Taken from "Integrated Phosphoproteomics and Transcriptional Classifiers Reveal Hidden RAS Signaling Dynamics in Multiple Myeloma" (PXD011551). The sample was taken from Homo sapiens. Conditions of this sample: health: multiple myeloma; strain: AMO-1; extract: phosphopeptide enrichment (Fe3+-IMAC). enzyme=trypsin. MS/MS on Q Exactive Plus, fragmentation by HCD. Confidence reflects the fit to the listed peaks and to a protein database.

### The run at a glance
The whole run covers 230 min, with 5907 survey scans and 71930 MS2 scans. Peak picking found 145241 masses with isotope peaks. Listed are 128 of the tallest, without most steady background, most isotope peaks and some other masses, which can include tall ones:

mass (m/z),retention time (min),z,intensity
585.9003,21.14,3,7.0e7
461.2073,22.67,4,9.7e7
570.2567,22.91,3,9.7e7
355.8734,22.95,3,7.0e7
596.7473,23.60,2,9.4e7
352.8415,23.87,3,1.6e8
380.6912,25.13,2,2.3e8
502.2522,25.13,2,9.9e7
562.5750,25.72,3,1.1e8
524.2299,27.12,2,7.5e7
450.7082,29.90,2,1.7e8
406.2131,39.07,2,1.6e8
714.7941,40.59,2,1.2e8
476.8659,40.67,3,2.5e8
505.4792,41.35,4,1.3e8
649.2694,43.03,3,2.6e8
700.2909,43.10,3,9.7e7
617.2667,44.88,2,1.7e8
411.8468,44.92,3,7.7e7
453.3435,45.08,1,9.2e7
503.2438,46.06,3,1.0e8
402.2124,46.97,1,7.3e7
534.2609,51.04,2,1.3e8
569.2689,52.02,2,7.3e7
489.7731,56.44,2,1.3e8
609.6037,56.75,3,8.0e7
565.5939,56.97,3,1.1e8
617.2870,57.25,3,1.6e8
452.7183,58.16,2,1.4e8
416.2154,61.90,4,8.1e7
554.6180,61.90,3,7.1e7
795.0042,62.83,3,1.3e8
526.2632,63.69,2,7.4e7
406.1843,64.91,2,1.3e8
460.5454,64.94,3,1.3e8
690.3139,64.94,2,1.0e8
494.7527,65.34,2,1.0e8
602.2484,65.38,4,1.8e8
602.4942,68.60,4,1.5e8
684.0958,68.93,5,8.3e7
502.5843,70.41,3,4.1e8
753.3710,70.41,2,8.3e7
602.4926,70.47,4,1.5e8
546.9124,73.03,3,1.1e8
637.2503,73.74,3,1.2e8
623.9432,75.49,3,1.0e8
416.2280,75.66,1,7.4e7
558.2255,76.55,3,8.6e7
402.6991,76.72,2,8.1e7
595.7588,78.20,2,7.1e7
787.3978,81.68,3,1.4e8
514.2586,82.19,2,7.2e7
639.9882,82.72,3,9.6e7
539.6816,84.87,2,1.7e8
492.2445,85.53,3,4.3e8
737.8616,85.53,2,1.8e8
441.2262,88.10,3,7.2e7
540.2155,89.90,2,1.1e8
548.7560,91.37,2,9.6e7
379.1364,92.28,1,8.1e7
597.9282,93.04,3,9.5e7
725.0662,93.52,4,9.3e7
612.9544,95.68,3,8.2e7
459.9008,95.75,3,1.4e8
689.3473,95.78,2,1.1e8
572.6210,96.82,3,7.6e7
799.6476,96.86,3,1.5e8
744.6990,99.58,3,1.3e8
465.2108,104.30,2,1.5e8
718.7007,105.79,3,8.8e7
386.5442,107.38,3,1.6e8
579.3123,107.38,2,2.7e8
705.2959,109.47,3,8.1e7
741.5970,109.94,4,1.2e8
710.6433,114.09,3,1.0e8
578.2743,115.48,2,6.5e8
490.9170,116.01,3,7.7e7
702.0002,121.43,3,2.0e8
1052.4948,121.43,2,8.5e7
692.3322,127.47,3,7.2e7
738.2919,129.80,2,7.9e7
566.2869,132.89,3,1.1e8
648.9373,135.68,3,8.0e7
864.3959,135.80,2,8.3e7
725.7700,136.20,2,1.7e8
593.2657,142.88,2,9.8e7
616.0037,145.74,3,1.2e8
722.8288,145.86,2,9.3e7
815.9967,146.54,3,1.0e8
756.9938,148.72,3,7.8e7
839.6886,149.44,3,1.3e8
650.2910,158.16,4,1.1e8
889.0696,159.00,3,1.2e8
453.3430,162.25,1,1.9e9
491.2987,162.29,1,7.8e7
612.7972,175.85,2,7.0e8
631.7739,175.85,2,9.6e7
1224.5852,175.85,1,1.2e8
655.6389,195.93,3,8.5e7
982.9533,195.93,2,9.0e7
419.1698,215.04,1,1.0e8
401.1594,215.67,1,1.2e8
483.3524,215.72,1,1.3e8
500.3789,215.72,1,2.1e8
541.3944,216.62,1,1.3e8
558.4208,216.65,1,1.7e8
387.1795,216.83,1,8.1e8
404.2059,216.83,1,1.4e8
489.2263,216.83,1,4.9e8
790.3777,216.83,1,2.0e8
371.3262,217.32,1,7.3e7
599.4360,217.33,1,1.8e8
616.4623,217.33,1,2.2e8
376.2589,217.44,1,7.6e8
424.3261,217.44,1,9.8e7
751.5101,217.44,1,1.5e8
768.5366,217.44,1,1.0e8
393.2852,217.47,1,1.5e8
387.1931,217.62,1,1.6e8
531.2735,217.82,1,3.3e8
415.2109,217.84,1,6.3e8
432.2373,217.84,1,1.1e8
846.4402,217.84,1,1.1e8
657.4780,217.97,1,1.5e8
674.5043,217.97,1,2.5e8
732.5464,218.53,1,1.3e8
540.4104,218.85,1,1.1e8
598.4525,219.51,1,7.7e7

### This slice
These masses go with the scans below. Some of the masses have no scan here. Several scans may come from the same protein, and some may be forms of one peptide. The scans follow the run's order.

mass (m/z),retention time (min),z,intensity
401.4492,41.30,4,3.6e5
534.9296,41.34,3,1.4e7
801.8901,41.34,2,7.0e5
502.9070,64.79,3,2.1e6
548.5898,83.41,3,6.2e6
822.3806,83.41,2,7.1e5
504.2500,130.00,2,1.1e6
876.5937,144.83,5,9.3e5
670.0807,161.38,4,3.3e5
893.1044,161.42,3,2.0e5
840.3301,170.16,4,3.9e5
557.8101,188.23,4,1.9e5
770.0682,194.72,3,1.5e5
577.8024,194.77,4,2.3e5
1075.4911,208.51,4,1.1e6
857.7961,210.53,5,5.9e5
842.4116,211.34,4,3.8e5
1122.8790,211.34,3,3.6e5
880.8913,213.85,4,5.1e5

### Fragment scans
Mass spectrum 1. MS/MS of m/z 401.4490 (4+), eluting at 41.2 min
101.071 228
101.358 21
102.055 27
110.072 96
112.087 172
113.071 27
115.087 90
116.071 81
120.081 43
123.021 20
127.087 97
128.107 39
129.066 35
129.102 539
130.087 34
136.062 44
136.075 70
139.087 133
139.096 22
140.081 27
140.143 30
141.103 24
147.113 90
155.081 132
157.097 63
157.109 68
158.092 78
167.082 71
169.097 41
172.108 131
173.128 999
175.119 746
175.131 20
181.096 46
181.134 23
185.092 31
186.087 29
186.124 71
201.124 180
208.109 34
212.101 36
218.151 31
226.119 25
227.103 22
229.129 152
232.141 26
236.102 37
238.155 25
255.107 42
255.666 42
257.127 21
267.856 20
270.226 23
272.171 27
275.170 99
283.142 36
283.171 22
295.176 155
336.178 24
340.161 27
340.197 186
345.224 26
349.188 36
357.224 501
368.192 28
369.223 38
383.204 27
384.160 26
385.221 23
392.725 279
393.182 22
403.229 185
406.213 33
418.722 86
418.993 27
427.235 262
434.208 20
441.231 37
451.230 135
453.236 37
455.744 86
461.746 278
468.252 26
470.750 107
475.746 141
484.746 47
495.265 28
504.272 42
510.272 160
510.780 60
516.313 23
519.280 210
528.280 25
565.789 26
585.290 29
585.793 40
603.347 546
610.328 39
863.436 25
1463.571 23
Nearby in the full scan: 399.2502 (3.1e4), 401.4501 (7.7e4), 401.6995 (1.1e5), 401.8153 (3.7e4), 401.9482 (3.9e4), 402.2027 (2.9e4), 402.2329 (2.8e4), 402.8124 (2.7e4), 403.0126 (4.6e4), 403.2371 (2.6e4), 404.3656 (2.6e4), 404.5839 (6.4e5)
Explained peaks:
mz,ion
175.12,y1
403.23,y3
392.73,y6++
186.12,b2
340.20,b4
468.25,b5
157.11,y1-H2O
158.09,y1-NH3
385.22,y3-H2O
427.24,y7-H3PO4++
470.75,y8-H3PO4++
519.28,y9-H3PO4++
169.10,b2-NH3
451.23,b5-NH3
226.12,b5-NH3++
212.10,int. GPG
283.14,int. PGQ
340.16,int. GPGQ
610.33,int. PQRLD
101.07,Imm-Q
112.09,Imm-R-NH3
First choice: KGPGQPSS[+79.9663]PQRLDR
Estimated confidence: firm
Runners-up: none in contention

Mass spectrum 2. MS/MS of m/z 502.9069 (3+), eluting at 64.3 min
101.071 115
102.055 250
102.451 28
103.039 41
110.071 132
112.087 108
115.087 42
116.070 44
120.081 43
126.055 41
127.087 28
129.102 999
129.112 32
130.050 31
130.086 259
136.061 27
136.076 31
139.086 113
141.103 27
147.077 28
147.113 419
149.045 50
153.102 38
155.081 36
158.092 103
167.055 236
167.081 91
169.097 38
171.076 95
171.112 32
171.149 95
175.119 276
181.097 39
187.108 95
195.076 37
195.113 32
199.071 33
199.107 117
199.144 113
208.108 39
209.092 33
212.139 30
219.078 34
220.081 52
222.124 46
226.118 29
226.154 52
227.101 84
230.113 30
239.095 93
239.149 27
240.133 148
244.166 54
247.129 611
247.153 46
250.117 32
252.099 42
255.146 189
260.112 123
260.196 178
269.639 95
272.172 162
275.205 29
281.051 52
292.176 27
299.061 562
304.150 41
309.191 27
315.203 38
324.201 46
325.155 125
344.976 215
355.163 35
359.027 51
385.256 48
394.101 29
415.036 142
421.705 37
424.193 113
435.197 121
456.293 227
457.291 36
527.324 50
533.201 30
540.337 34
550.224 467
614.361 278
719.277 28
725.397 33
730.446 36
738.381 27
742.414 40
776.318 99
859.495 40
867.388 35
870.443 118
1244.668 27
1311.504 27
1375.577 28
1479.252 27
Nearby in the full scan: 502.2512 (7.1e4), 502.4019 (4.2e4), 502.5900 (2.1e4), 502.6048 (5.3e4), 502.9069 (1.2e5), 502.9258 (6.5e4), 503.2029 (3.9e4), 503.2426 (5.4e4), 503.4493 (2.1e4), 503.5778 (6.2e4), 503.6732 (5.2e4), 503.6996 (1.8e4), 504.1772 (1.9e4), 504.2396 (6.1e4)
Explained peaks:
mz,ion
175.12,y1
272.17,y2
385.26,y3
456.29,y4
527.32,y5
614.36,y6
742.41,y7
158.09,y1-NH3
255.15,y2-NH3
725.40,y7-NH3
199.07,b2-H2O
102.06,a1
101.07,Imm-Q
112.09,Imm-R-NH3
129.11,Imm-R
First choice: ESRS[+79.9663]PQQSAALPR
Estimated confidence: fair
Runners-up: ES[+79.9663]RSPQQSAALPR, speculative
The site of the modification is ambiguous.
Probably mixed in: RYDDPEVQKDIK (3+, m/z 502.59): y1 147.11, y2 260.20, b3 435.20, b4 550.22, y6 730.45, b6 776.32

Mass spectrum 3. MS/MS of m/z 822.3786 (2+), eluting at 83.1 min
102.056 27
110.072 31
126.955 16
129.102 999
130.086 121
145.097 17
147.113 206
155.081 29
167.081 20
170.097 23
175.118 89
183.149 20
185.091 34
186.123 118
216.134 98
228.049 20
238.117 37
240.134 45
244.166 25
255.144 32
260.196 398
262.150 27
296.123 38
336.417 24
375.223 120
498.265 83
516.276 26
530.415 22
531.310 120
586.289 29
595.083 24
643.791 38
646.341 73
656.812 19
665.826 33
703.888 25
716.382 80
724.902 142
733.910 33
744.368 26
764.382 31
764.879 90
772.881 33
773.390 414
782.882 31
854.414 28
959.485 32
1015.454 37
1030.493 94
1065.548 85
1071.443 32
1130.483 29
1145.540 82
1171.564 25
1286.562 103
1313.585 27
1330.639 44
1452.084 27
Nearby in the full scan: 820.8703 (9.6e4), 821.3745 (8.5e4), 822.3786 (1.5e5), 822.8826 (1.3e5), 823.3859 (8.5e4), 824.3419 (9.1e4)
Explained peaks:
mz,ion
147.11,y1
260.20,y2
375.22,y3
531.31,y5
646.34,y6
216.13,b2
516.28,b5
716.38,b7
129.10,y1-H2O
130.09,y1-NH3
1030.49,y10-H3PO4
1145.54,y11-H3PO4
1330.64,y13-H3PO4
665.83,y13-H3PO4++
255.14,b3-H2O
498.27,b5-H2O
586.29,b6-NH3
1015.45,b10-H3PO4
1171.56,b12-H3PO4
643.79,b13-H3PO4++
773.39,precursor-H3PO4++
186.12,int. KG
First choice: SKGKDSLS[+79.9663]DDGVDLK
Estimated confidence: good
Runners-up: SKGKDS[+79.9663]LSDDGVDLK, speculative
The site of the modification is ambiguous.

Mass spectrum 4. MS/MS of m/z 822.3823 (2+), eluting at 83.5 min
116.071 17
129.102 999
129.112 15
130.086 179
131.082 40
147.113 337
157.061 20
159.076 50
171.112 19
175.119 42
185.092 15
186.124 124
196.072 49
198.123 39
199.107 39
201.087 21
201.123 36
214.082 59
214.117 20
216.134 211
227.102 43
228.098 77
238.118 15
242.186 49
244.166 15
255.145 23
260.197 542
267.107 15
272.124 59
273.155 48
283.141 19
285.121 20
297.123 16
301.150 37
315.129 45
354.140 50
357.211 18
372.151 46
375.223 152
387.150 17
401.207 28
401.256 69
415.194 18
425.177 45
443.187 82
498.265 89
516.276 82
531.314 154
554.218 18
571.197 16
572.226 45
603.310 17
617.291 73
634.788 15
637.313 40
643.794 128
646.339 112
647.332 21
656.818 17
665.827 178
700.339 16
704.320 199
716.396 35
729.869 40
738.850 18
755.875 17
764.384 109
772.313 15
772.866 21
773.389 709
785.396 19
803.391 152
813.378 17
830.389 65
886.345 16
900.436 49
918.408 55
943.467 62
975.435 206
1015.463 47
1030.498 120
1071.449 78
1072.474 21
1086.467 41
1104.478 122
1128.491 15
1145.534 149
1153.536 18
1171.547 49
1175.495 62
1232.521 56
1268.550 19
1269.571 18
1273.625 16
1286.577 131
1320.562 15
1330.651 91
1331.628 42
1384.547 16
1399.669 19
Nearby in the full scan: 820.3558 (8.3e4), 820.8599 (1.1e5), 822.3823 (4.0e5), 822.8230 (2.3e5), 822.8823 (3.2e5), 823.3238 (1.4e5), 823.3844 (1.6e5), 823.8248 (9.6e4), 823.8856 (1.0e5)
Same precursor as scan 3 and at about the same time. Shared peaks include that scan's b2, b5, b7, y1, y2, y3, y5 and y6.
Explained peaks:
mz,ion
147.11,y1
260.20,y2
375.22,y3
531.31,y5
646.34,y6
1128.49,y10
216.13,b2
273.16,b3
401.26,b4
516.28,b5
603.31,b6
716.40,b7
1384.55,b13
129.10,y1-H2O
130.09,y1-NH3
242.19,y2-H2O
357.21,y3-H2O
830.39,y8-H3PO4
943.47,y9-H3PO4
1030.50,y10-H3PO4
1145.53,y11-H3PO4
1273.63,y12-H3PO4
637.31,y12-H3PO4++
1330.65,y13-H3PO4
665.83,y13-H3PO4++
729.87,y14-H3PO4++
198.12,b2-H2O
199.11,b2-NH3
255.15,b3-H2O
498.27,b5-H2O
900.44,b9-H3PO4
1015.46,b10-H3PO4
1072.47,b11-H3PO4
1171.55,b12-H3PO4
1286.58,b13-H3PO4
643.79,b13-H3PO4++
1399.67,b14-H3PO4
700.34,b14-H3PO4++
773.39,precursor-H3PO4++
813.38,precursor-H2O++
186.12,int. KG
201.12,int. SL
272.12,int. DGV
301.15,int. GKD
387.15,int. DDGV
First choice: SKGKDSLS[+79.9663]DDGVDLK
Estimated confidence: firm
Runners-up: none in contention

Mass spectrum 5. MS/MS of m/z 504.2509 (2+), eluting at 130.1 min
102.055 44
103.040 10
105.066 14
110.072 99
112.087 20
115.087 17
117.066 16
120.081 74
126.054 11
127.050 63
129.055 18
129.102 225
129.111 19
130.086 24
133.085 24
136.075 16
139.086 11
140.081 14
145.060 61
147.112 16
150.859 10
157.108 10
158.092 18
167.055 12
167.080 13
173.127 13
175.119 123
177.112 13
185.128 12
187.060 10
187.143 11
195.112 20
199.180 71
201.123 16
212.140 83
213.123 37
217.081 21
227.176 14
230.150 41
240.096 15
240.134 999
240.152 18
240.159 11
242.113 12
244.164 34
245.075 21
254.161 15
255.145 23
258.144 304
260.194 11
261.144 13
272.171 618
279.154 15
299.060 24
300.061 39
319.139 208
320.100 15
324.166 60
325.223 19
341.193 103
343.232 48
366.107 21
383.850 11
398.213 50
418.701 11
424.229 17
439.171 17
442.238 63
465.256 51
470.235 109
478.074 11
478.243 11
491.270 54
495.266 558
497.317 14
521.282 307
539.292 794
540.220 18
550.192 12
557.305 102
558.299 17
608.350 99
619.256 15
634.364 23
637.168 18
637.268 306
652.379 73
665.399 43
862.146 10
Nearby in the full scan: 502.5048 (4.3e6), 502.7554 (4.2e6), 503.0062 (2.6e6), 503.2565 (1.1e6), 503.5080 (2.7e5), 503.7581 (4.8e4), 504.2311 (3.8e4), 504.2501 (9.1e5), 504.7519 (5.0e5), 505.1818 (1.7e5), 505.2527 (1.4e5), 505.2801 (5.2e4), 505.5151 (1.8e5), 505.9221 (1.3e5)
Explained peaks:
mz,ion
175.12,y1
272.17,y2
439.17,y3
540.22,y4
637.27,y5
319.14,y5++
145.06,b2
258.14,b3
157.11,y1-H2O
158.09,y1-NH3
254.16,y2-H2O
255.15,y2-NH3
341.19,y3-H3PO4
442.24,y4-H3PO4
539.29,y5-H3PO4
619.26,y5-H2O
652.38,y6-H3PO4
127.05,b2-H2O
240.13,b3-H2O
117.07,a2
230.15,a3
173.13,int. SL-CO
199.18,int. LL-CO
201.12,int. SL
227.18,int. LL
366.11,int. PTS[+79.9663]
112.09,Imm-R-NH3
First choice: GSLLPTS[+79.9663]PR
Estimated confidence: firm
Runners-up: none in contention

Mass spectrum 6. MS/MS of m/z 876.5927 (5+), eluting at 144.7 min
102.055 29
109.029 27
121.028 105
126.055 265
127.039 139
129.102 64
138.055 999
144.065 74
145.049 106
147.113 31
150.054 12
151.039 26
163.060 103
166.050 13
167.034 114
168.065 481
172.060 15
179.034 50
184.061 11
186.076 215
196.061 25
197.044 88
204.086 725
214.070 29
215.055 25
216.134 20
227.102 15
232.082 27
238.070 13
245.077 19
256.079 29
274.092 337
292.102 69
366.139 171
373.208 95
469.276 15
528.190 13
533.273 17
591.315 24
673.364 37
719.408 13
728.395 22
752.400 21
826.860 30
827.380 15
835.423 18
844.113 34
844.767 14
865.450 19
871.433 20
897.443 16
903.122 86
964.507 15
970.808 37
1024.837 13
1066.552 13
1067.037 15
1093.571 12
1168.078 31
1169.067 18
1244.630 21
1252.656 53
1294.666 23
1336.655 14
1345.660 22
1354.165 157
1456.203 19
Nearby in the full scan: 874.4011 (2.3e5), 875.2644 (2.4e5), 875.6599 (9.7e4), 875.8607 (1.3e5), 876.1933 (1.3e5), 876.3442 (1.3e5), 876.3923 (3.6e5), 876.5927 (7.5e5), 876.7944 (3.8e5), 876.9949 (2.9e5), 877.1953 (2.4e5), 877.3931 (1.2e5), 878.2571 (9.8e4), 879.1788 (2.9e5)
Explained peaks:
mz,ion
147.11,y1
373.21,y3
728.40,y6
865.45,y7
964.51,y8
1093.57,y9
216.13,b2
591.32,b5
719.41,b6
1066.55,b19++
129.10,y1-H2O
138.06,HexNAc fragment oxonium
144.07,HexNAc fragment oxonium
168.07,HexNAc-2H2O oxonium
186.08,HexNAc-H2O oxonium
204.09,HexNAc oxonium
274.09,NeuAc-H2O oxonium
292.10,NeuAc oxonium
366.14,HexHexNAc oxonium
528.19,Hex2HexNAc oxonium
835.42,Y0+++
903.12,Y1+++
970.81,Y2+++
1024.84,Y3+++
1252.66,Y0++
1354.17,Y1++
227.10,int. PE
102.06,Imm-E
First choice: SKIFDKN[+1872.6505]STFGSVEVHNLQPEK isolated at M+2
Estimated confidence: good
Runners-up: none in contention

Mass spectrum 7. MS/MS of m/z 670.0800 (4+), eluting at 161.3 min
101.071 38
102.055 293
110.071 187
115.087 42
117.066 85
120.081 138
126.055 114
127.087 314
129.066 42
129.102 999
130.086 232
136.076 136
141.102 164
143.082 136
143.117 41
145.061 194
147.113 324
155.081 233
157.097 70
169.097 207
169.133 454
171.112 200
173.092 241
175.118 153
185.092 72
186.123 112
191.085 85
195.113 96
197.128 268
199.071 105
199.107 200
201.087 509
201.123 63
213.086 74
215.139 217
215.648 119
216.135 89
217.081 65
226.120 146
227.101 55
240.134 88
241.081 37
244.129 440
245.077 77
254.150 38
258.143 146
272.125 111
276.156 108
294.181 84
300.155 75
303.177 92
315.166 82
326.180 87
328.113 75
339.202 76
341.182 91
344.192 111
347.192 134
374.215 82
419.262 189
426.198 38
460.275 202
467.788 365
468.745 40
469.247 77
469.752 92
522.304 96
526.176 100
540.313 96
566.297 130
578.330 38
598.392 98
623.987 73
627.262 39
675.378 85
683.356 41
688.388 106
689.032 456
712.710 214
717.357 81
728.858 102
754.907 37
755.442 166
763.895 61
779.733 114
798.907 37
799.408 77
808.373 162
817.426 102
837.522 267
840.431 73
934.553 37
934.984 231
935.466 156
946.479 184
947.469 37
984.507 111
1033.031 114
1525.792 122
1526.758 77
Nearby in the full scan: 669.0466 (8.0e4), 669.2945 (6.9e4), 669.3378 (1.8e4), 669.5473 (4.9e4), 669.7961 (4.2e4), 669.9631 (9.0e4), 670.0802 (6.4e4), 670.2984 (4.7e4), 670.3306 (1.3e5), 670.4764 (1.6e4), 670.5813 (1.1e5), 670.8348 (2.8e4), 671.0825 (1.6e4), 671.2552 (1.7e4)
Explained peaks:
mz,ion
147.11,y1
276.16,y2
347.19,y3
460.28,y4
688.39,y6
817.43,y7
946.48,y8
566.30,y10++
145.06,b2
244.13,b3
315.17,b4
129.10,y1-H2O
130.09,y1-NH3
258.14,y2-H2O
798.91,y15-H3PO4++
934.98,y18-H3PO4++
984.51,y19-H3PO4++
226.12,b3-H2O
426.20,b5-H2O
117.07,a2
216.14,a3
254.15,int. PVG
272.13,int. AEA
300.16,int. VAE
341.18,int. PVGS
344.19,int. GSKA
540.31,int. PVGSKA
102.06,Imm-E
First choice: SGVAEAPVGSKAPS[+79.9663]IDGKEELDLAEK
Estimated confidence: good
Runners-up: SGVAEAPVGS[+79.9663]KAPSIDGKEELDLAEK, speculative
The site of the modification is ambiguous.

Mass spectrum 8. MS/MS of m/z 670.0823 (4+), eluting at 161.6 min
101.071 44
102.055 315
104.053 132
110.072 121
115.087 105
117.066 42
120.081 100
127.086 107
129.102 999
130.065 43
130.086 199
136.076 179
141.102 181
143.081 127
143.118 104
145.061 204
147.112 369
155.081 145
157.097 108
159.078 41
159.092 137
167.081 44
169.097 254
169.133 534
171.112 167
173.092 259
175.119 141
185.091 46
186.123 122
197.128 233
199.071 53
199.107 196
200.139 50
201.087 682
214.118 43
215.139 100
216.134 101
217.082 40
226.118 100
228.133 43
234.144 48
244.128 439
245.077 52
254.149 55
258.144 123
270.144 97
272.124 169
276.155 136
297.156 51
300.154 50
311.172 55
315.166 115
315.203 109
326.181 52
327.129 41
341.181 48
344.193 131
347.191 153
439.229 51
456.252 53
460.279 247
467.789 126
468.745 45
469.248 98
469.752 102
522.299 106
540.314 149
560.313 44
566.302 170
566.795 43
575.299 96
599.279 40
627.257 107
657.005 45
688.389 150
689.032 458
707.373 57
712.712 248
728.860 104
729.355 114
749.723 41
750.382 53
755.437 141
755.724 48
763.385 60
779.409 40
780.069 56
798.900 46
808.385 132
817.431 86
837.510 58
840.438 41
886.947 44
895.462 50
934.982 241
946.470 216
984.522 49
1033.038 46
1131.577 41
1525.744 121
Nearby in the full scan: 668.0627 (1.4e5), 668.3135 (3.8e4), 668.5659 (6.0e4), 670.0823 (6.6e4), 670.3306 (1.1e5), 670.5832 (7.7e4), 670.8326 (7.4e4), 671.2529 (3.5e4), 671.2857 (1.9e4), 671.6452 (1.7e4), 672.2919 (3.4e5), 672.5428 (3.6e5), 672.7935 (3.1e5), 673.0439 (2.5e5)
Same precursor as scan 7 and at about the same time. Recurring here: scan 7's y1, y2, y3, y4, y6, y7, y8 and y10++.
Explained peaks:
mz,ion
147.11,y1
276.16,y2
347.19,y3
460.28,y4
575.30,y5
688.39,y6
817.43,y7
946.47,y8
1131.58,y10
566.30,y10++
145.06,b2
244.13,b3
315.17,b4
129.10,y1-H2O
130.09,y1-NH3
258.14,y2-H2O
763.39,y14-H3PO4++
798.90,y15-H3PO4++
934.98,y18-H3PO4++
984.52,y19-H3PO4++
1033.04,y20-H3PO4++
226.12,b3-H2O
297.16,b4-H2O
750.38,b9-H2O
117.07,a2
216.13,a3
228.13,int. GVA
254.15,int. PVG
272.12,int. AEA
300.15,int. VAE
341.18,int. PVGS
344.19,int. GSKA
540.31,int. PVGSKA
102.06,Imm-E
First choice: SGVAEAPVGSKAPS[+79.9663]IDGKEELDLAEK
Estimated confidence: good
Runners-up: none in contention

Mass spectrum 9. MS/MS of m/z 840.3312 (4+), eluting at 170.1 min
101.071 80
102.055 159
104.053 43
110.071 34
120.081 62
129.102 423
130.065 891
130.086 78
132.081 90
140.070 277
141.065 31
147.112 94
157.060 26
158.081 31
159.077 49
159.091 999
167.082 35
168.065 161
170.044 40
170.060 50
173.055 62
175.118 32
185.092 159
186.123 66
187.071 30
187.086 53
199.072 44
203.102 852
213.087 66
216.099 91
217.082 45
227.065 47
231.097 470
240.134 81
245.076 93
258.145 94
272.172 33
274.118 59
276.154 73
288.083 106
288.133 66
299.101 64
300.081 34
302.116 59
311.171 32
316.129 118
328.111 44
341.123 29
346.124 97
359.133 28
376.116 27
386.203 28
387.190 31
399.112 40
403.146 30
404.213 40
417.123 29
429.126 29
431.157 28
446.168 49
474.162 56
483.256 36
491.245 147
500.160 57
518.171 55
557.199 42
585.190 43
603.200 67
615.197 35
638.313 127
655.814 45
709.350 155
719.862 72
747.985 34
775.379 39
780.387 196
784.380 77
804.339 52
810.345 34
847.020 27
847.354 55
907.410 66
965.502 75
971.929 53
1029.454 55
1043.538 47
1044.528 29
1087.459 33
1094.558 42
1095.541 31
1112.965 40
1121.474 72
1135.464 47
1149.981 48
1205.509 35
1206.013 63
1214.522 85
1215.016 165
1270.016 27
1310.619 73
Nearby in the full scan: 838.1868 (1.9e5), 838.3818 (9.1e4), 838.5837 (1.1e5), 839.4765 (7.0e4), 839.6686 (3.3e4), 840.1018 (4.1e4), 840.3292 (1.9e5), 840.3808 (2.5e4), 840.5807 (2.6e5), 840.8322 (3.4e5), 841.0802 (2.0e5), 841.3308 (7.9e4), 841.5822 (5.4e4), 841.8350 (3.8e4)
Explained peaks:
mz,ion
147.11,y1
276.15,y2
404.21,y3
491.25,y4
638.31,y5
709.35,y6
780.39,y7
965.50,y9
483.26,y9++
1310.62,y12
655.81,y12++
719.86,y13++
784.38,y14++
907.41,y16++
971.93,y17++
1029.45,y18++
231.10,b2
346.12,b3
403.15,b4
518.17,b5
129.10,y1-H2O
130.09,y1-NH3
258.15,y2-H2O
386.20,y3-H2O
387.19,y3-NH3
775.38,y14-H2O++
1121.47,y20-H3PO4++
1214.52,y21-H3PO4++
213.09,b2-H2O
328.11,b3-H2O
500.16,b5-H2O
203.10,a2
159.08,int. EG-CO
173.06,int. DG
186.12,int. GK
187.07,int. EG
199.07,int. SE-H2O
216.10,int. SQ
217.08,int. SE
227.07,int. ED-H2O
245.08,int. ED
274.12,int. DW-CO
288.08,int. DGD
288.13,int. WE-CO
302.12,int. DW
316.13,int. WE
359.13,int. GDW
376.12,int. DEM
417.12,int. EDGD
431.16,int. DWE
474.16,int. DGDW
101.07,Imm-Q
102.06,Imm-E
104.05,Imm-M
120.08,Imm-F
159.09,Imm-W
1215.02,y21-H3PO4++ iso1
First choice: TEDGDWEWS[+79.9663]DDEMDEKSEEGKAAFSQEK
Estimated confidence: firm
Runners-up: none in contention

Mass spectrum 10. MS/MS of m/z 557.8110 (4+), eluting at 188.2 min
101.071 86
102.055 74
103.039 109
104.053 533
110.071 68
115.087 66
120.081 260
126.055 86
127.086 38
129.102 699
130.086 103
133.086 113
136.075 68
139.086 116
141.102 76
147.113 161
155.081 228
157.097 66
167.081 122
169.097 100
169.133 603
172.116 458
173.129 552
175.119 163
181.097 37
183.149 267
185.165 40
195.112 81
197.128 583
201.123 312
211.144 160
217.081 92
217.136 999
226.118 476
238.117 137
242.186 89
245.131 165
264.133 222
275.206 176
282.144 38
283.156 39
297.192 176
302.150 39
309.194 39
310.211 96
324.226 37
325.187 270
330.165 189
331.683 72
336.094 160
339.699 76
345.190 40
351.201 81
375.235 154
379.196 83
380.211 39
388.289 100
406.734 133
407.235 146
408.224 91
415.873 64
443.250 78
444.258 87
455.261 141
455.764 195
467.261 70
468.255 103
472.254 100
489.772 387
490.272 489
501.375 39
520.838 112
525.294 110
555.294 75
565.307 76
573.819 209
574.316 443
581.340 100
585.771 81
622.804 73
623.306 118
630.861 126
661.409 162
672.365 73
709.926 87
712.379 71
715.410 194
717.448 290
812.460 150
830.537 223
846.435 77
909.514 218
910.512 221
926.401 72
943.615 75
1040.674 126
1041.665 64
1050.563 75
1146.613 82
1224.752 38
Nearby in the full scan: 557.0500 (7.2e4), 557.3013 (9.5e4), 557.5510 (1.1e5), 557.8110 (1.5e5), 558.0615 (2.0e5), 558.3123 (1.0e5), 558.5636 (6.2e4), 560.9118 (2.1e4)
Explained peaks:
mz,ion
147.11,y1
275.21,y2
388.29,y3
501.38,y4
717.45,y6
830.54,y7
943.62,y8
1040.67,y9
520.84,y9++
1224.75,y11
661.41,y12++
709.93,y13++
245.13,b2
302.15,b3
129.10,y1-H2O
130.09,y1-NH3
712.38,b7-H3PO4
585.77,b11-H2O++
217.14,a2
264.13,int. PPS-H2O
282.14,int. PPS
324.23,int. PLL
330.17,int. LSE
379.20,int. PPPS
443.25,int. LLSE
101.07,Imm-Q
102.06,Imm-E
104.05,Imm-M
First choice: MLGQKAT[+79.9663]PPPSPLLSELLKK
Estimated confidence: firm
Runners-up: none in contention

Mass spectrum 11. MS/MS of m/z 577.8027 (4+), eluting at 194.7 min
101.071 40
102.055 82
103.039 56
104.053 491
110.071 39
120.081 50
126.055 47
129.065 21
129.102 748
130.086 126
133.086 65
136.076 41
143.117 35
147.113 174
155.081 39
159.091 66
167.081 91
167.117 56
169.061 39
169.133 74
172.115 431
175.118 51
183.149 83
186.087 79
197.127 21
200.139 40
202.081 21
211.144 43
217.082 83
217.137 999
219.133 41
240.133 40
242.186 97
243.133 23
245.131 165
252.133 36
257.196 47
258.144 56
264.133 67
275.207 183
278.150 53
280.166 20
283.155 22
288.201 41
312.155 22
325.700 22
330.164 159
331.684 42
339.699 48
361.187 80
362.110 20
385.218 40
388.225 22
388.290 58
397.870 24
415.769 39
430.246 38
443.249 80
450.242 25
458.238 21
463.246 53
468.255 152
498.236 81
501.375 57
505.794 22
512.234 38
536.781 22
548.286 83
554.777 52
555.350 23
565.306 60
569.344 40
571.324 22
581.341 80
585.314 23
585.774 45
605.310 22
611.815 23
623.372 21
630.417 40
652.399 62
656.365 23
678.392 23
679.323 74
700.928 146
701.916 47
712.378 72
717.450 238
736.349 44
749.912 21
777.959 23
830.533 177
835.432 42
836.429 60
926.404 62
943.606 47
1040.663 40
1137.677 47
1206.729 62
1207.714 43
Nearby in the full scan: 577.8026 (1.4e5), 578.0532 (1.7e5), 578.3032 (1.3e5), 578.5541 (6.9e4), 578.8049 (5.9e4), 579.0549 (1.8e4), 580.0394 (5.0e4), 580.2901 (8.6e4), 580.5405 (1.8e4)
Against scan 10, the neutral mass is about 79.97 Da heavier. Recurring here: scan 10's b2, y1, y2, y3, y4, y6, y7 and y9. Shifted by that mass, divided by the ion's charge: that scan's y13++ to 749.91.
Explained peaks:
mz,ion
147.11,y1
275.21,y2
388.29,y3
501.38,y4
630.42,y5
717.45,y6
830.53,y7
415.77,y7++
1040.66,y9
749.91,y13++
245.13,b2
129.10,y1-H2O
130.09,y1-NH3
257.20,y2-H2O
555.35,y10-H3PO4++
652.40,y12-H3PO4++
700.93,y13-H3PO4++
712.38,b7-H3PO4
585.77,b11-H3PO4++
217.14,a2
312.16,int. LSE-H2O
330.16,int. LSE
362.11,int. PPS[+79.9663]
385.22,int. GQKA
443.25,int. LLSE
101.07,Imm-Q
102.06,Imm-E
104.05,Imm-M
First choice: MLGQKAT[+79.9663]PPPS[+79.9663]PLLSELLKK
Estimated confidence: firm
Runners-up: none in contention

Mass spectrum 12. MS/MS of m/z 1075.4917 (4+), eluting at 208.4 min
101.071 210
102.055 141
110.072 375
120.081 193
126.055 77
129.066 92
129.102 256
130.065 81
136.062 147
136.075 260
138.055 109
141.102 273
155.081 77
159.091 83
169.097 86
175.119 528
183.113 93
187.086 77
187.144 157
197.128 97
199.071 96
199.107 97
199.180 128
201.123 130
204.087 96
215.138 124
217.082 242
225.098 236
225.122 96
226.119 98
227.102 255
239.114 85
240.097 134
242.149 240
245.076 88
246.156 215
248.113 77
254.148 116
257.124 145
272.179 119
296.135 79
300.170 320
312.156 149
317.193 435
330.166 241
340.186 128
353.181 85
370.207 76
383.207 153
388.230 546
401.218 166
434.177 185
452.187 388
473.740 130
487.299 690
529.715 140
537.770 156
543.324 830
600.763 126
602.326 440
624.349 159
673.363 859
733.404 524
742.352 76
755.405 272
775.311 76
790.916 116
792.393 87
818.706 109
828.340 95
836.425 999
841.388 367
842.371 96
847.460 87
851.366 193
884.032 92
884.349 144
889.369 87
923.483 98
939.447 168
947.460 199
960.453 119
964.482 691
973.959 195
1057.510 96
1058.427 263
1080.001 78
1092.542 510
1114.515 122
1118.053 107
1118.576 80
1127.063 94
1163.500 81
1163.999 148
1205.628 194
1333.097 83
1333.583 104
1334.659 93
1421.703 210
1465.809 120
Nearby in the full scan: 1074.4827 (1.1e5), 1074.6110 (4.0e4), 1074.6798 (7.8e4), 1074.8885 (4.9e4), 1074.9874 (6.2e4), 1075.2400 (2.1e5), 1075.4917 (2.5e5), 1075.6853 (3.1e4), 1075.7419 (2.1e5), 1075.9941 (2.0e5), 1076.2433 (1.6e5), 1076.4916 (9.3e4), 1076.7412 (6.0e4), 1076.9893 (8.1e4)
Explained peaks:
mz,ion
175.12,y1
543.32,y5
755.41,y7
1465.81,y13
733.40,y13++
790.92,y14++
847.46,y15++
1127.06,y20++
300.17,b2
401.22,b3
1118.05,y20-H2O++
383.21,b3-H2O
272.18,a2
102.06,Imm-E
159.09,Imm-W
First choice: LWTLS[+79.9663]ANDMEDDSM[+15.9949]DLIDSDELLDPEDLKKPDPASLR
Estimated confidence: tentative
Runners-up: LWTLSANDM[+15.9949]EDDS[+79.9663]MDLIDSDELLDPEDLKKPDPASLR, speculative; LWTLSANDMEDDS[+79.9663]M[+15.9949]DLIDSDELLDPEDLKKPDPASLR, speculative
The site of the modification is ambiguous.

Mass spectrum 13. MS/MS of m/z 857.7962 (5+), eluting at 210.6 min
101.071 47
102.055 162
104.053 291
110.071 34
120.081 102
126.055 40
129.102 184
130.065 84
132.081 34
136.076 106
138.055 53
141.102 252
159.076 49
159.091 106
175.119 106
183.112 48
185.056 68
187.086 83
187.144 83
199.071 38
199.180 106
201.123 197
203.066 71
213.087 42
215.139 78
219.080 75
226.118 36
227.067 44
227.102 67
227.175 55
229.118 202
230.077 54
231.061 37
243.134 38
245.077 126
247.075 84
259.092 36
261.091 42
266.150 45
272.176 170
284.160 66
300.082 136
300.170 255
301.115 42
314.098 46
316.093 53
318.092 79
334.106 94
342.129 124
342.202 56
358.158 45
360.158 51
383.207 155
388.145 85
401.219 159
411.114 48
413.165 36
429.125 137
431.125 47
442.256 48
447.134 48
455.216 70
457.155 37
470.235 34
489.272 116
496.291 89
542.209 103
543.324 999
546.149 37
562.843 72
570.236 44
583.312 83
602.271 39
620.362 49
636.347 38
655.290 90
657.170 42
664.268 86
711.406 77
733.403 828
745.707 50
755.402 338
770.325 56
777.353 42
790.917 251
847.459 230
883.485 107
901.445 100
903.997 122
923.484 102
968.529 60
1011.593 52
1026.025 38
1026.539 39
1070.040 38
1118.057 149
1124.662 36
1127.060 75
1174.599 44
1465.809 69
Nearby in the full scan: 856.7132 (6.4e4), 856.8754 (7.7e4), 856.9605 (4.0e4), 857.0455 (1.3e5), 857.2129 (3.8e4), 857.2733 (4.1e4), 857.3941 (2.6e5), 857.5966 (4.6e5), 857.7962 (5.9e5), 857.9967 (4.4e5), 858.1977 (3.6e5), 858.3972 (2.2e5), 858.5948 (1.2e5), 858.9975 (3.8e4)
Explained peaks:
mz,ion
175.12,y1
543.32,y5
755.40,y7
883.49,y8
442.26,y8++
1011.59,y9
1124.66,y10
562.84,y10++
620.36,y11++
1465.81,y13
733.40,y13++
489.27,y13+++
790.92,y14++
847.46,y15++
904.00,y16++
968.53,y17++
1026.03,y18++
777.35,y34^5
300.17,b2
401.22,b3
901.45,b8
1118.06,y20-H3PO4++
1174.60,y21-H3PO4++
383.21,b3-H2O
496.29,b4-H2O
272.18,a2
159.08,int. SA
183.11,int. LS-H2O
185.06,int. DS-H2O
187.14,int. TL-CO
199.18,int. LI-CO
201.12,int. LS
203.07,int. DS
213.09,int. DP
215.14,int. TL
219.08,int. SM
227.07,int. ED-H2O
227.10,int. PE
227.18,int. LI
229.12,int. DL
230.08,int. ND
231.06,int. DD
243.13,int. EL
245.08,int. ED
247.08,int. DM
261.09,int. ME
300.08,int. DDS-H2O
301.12,int. AND
316.09,int. DSM-H2O
318.09,int. DDS
334.11,int. DSM
342.13,int. DPE
342.20,int. DLI
358.16,int. DEL
360.16,int. MDL
388.15,int. SAND
447.13,int. EDDS
455.22,int. LDPE
457.16,int. DPED
583.31,int. PEDLK
711.41,int. PEDLKK
102.06,Imm-E
104.05,Imm-M
159.09,Imm-W
First choice: LWTLSANDMEDDSMDLIDS[+79.9663]DELLDPEDLKKPDPASLR isolated at M+2
Estimated confidence: fair
Runners-up: LWTLSANDMEDDS[+79.9663]MDLIDSDELLDPEDLKKPDPASLR isolated at M+2, speculative
The site of the modification is ambiguous.

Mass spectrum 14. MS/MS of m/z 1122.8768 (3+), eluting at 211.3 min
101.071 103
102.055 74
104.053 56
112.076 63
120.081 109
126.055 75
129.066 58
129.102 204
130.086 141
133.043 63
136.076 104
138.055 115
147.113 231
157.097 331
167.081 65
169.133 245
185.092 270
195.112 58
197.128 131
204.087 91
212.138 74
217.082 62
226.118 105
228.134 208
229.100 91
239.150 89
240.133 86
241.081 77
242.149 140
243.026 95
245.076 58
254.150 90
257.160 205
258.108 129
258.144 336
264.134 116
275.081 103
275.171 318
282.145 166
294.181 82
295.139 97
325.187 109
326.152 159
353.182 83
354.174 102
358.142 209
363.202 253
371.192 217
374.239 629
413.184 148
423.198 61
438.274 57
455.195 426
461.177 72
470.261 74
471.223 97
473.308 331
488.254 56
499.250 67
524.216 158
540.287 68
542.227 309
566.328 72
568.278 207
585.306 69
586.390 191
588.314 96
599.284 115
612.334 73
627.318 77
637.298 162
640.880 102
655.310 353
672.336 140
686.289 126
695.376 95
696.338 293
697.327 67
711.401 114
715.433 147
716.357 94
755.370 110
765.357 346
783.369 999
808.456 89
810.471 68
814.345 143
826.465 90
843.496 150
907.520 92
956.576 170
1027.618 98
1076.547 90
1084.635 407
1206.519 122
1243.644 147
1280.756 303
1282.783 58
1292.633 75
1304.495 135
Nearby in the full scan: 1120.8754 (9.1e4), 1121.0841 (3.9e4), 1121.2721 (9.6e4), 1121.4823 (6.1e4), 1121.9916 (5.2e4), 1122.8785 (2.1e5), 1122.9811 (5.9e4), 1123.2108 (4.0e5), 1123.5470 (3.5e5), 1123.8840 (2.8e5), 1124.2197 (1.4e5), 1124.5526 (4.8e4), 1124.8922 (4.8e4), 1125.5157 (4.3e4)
Explained peaks:
mz,ion
147.11,y1
275.17,y2
374.24,y3
473.31,y4
586.39,y5
715.43,y6
843.50,y7
956.58,y8
1027.62,y9
1084.64,y10
1280.76,y12
640.88,y12++
1292.63,y23++
185.09,b2
282.15,b3
413.18,b4
542.23,b5
655.31,b6
783.37,b7
1076.55,b10
129.10,y1-H2O
130.09,y1-NH3
257.16,y2-H2O
258.14,y2-NH3
826.47,y7-NH3
1243.64,y23-H3PO4++
167.08,b2-H2O
264.13,b3-H2O
524.22,b5-H2O
637.30,b6-H2O
765.36,b7-H2O
157.10,a2
254.15,a3
627.32,a6
755.37,a7
129.07,int. GA
169.13,int. PV-CO
195.11,int. PP
197.13,int. PV
217.08,int. SE
226.12,int. QP
228.13,int. VQ
229.10,int. PM
242.15,int. LQ
258.11,int. QE
275.08,int. C[+57.0215]N
294.18,int. PPV
325.19,int. PVGA
326.15,int. PPM
353.18,int. ELQ-H2O
354.17,int. PQQ
358.14,int. PME
371.19,int. ELQ
438.27,int. PVGAL
455.20,int. PPME
461.18,int. PPVS[+79.9663]
470.26,int. QELV
471.22,int. PMEL
566.33,int. PVGALQ
568.28,int. PPMEL
599.28,int. PMELQ
686.29,int. PPVS[+79.9663]PQ
696.34,int. PPMELQ
101.07,Imm-Q
102.06,Imm-E
104.05,Imm-M
133.04,Imm-C(cam)
First choice: SPPMELQPPVS[+79.9663]PQQSEC[+57.0215]NPVGALQELVVQK
Estimated confidence: fair
Runners-up: SPPMELQPPVSPQQS[+79.9663]EC[+57.0215]NPVGALQELVVQK, speculative
The site of the modification is ambiguous.

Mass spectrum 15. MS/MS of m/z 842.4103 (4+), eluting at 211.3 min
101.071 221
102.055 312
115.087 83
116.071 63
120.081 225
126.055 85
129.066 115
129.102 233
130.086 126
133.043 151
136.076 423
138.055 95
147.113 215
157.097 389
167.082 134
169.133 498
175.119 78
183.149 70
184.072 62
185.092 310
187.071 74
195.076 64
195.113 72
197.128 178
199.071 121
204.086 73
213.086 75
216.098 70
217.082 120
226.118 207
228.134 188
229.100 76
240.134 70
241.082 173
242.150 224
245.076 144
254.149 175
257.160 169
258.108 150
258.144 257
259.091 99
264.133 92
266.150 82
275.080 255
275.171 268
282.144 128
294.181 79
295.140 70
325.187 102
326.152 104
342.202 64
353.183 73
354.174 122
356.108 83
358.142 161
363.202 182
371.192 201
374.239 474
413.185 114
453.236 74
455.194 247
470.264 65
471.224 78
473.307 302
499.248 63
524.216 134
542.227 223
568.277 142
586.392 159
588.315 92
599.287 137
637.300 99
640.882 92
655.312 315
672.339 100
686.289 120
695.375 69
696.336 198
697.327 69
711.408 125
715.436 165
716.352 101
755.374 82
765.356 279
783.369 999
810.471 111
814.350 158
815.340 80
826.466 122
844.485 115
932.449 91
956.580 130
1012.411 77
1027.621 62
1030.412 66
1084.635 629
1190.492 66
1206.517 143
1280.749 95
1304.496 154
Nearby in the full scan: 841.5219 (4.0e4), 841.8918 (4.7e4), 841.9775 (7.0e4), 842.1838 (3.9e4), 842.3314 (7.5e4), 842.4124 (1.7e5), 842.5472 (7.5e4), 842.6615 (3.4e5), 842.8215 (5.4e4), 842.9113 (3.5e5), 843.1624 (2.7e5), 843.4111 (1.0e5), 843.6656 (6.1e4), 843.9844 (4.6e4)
Explained peaks:
mz,ion
147.11,y1
275.17,y2
374.24,y3
473.31,y4
586.39,y5
715.44,y6
956.58,y8
1027.62,y9
1084.64,y10
1280.75,y12
640.88,y12++
185.09,b2
282.14,b3
413.19,b4
542.23,b5
655.31,b6
783.37,b7
129.10,y1-H2O
130.09,y1-NH3
257.16,y2-H2O
258.14,y2-NH3
826.47,y7-NH3
167.08,b2-H2O
264.13,b3-H2O
524.22,b5-H2O
637.30,b6-H2O
765.36,b7-H2O
157.10,a2
254.15,a3
755.37,a7
129.07,int. GA
169.13,int. PV-CO
195.11,int. PP
197.13,int. PV
199.07,int. SE-H2O
216.10,int. QS
217.08,int. SE
226.12,int. QP
228.13,int. VQ
229.10,int. PM
242.15,int. LQ
258.11,int. QE
275.08,int. C[+57.0215]N
294.18,int. PPV
325.19,int. PVGA
326.15,int. PPM
342.20,int. ELV
353.18,int. ELQ-H2O
354.17,int. PQQ
358.14,int. PME
371.19,int. ELQ
455.19,int. PPME
470.26,int. QELV
471.22,int. PMEL
568.28,int. PPMEL
599.29,int. PMELQ
686.29,int. PPVS[+79.9663]PQ
696.34,int. PPMELQ
101.07,Imm-Q
102.06,Imm-E
133.04,Imm-C(cam)
First choice: SPPMELQPPVS[+79.9663]PQQSEC[+57.0215]NPVGALQELVVQK
Estimated confidence: good
Runners-up: SPPMELQPPVSPQQS[+79.9663]EC[+57.0215]NPVGALQELVVQK, speculative
The site of the modification is ambiguous.

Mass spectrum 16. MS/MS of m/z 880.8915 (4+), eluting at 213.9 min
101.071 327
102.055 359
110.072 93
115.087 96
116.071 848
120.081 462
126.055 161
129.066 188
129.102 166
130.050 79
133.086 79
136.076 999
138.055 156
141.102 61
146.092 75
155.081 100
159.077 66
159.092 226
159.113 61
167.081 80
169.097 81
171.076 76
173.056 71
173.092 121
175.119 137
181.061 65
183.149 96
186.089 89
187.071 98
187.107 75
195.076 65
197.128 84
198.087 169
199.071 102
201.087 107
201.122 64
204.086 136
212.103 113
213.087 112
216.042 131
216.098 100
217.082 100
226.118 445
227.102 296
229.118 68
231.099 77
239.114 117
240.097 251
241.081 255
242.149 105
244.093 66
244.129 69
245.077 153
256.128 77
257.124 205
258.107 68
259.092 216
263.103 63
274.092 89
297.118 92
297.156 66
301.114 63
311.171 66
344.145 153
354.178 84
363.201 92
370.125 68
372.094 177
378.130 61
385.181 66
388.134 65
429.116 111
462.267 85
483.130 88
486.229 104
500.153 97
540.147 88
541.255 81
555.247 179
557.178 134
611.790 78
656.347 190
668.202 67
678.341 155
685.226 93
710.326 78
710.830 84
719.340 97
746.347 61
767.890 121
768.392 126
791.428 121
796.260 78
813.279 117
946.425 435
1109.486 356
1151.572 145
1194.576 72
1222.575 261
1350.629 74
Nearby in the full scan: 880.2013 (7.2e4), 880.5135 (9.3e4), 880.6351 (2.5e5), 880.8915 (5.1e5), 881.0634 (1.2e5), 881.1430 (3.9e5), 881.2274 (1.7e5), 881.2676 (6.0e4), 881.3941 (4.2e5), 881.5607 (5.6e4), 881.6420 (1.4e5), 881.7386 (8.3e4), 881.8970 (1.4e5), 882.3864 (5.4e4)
Explained peaks:
mz,ion
116.07,y1
244.13,y2
201.09,b2
486.23,b4
946.43,b8
1109.49,b9
555.25,b9++
1222.58,b10
611.79,b10++
1350.63,b11
226.12,y2-H2O
227.10,y2-NH3
354.18,y3-H2O
710.33,b12-H3PO4++
173.09,a2
1194.58,a10
344.15,int. LDD
378.13,int. DDF
385.18,int. QQQ
101.07,Imm-Q
102.06,Imm-E
120.08,Imm-F
136.08,Imm-Y
710.83,b12-H3PO4++ iso1
First choice: AEERPTFDYLQS[+79.9663]VLDDFYTATEGQYQQQP isolated at M+1
Estimated confidence: speculative
Runners-up: AEERPTFDYLQSVLDDFY[+79.9663]TATEGQYQQQP isolated at M+1, speculative; AEERPTFDYLQSVLDDFYTATEGQY[+79.9663]QQQP isolated at M+1, speculative; AEERPTFDYLQSVLDDFYTAT[+79.9663]EGQYQQQP isolated at M+1, speculative
The site of the modification is ambiguous.

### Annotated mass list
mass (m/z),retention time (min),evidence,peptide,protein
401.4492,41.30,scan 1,KGPGQPSS[+79.9663]PQRLDR,CD2BP2
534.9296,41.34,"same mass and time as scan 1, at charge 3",KGPGQPSS[+79.9663]PQRLDR,CD2BP2
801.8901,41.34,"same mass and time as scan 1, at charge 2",KGPGQPSS[+79.9663]PQRLDR,CD2BP2
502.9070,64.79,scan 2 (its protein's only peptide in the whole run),ESRS[+79.9663]PQQSAALPR (site uncertain),NCAPH2 (rests on one peptide)
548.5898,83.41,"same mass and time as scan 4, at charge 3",SKGKDSLS[+79.9663]DDGVDLK,LYN
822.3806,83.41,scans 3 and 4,SKGKDSLS[+79.9663]DDGVDLK,LYN
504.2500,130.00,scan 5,GSLLPTS[+79.9663]PR,BRD8 (or a close relative)
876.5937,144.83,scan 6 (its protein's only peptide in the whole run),SKIFDKN[+1872.6505]STFGSVEVHNLQPEK isolated at M+2,CD38 (rests on one peptide)
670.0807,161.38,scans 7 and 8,SGVAEAPVGSKAPS[+79.9663]IDGKEELDLAEK,BRD8 (or a close relative)
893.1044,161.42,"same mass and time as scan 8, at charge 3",SGVAEAPVGSKAPS[+79.9663]IDGKEELDLAEK,BRD8 (or a close relative)
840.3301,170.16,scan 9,TEDGDWEWS[+79.9663]DDEMDEKSEEGKAAFSQEK,STK39
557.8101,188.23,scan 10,MLGQKAT[+79.9663]PPPSPLLSELLKK,BRD8 (or a close relative)
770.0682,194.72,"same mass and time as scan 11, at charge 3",MLGQKAT[+79.9663]PPPS[+79.9663]PLLSELLKK,BRD8 (or a close relative)
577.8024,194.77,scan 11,MLGQKAT[+79.9663]PPPS[+79.9663]PLLSELLKK,BRD8 (or a close relative)
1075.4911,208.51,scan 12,LWTLS[+79.9663]ANDMEDDSM[+15.9949]DLIDSDELLDPEDLKKPDPASLR (site uncertain),CIAPIN1
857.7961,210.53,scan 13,LWTLSANDMEDDSMDLIDS[+79.9663]DELLDPEDLKKPDPASLR isolated at M+2 (site uncertain),CIAPIN1
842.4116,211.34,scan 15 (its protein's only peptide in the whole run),SPPMELQPPVS[+79.9663]PQQSEC[+57.0215]NPVGALQELVVQK (site uncertain),TARBP2 (rests on one peptide)
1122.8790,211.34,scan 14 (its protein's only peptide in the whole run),SPPMELQPPVS[+79.9663]PQQSEC[+57.0215]NPVGALQELVVQK (site uncertain),TARBP2 (rests on one peptide)
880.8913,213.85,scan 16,AEERPTFDYLQS[+79.9663]VLDDFYTATEGQYQQQP isolated at M+1 (only a guess),"LYN, if the peptide is right"

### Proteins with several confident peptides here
- Scans 5, 7, 8, 10 and 11: 3 peptides of Isoform 2 of Bromodomain-containing protein 8 (BRD8, Q9H0E9-2). These scans cover residues 258-286 and 447-472 of its 951 residues. Each could also come from a close relative.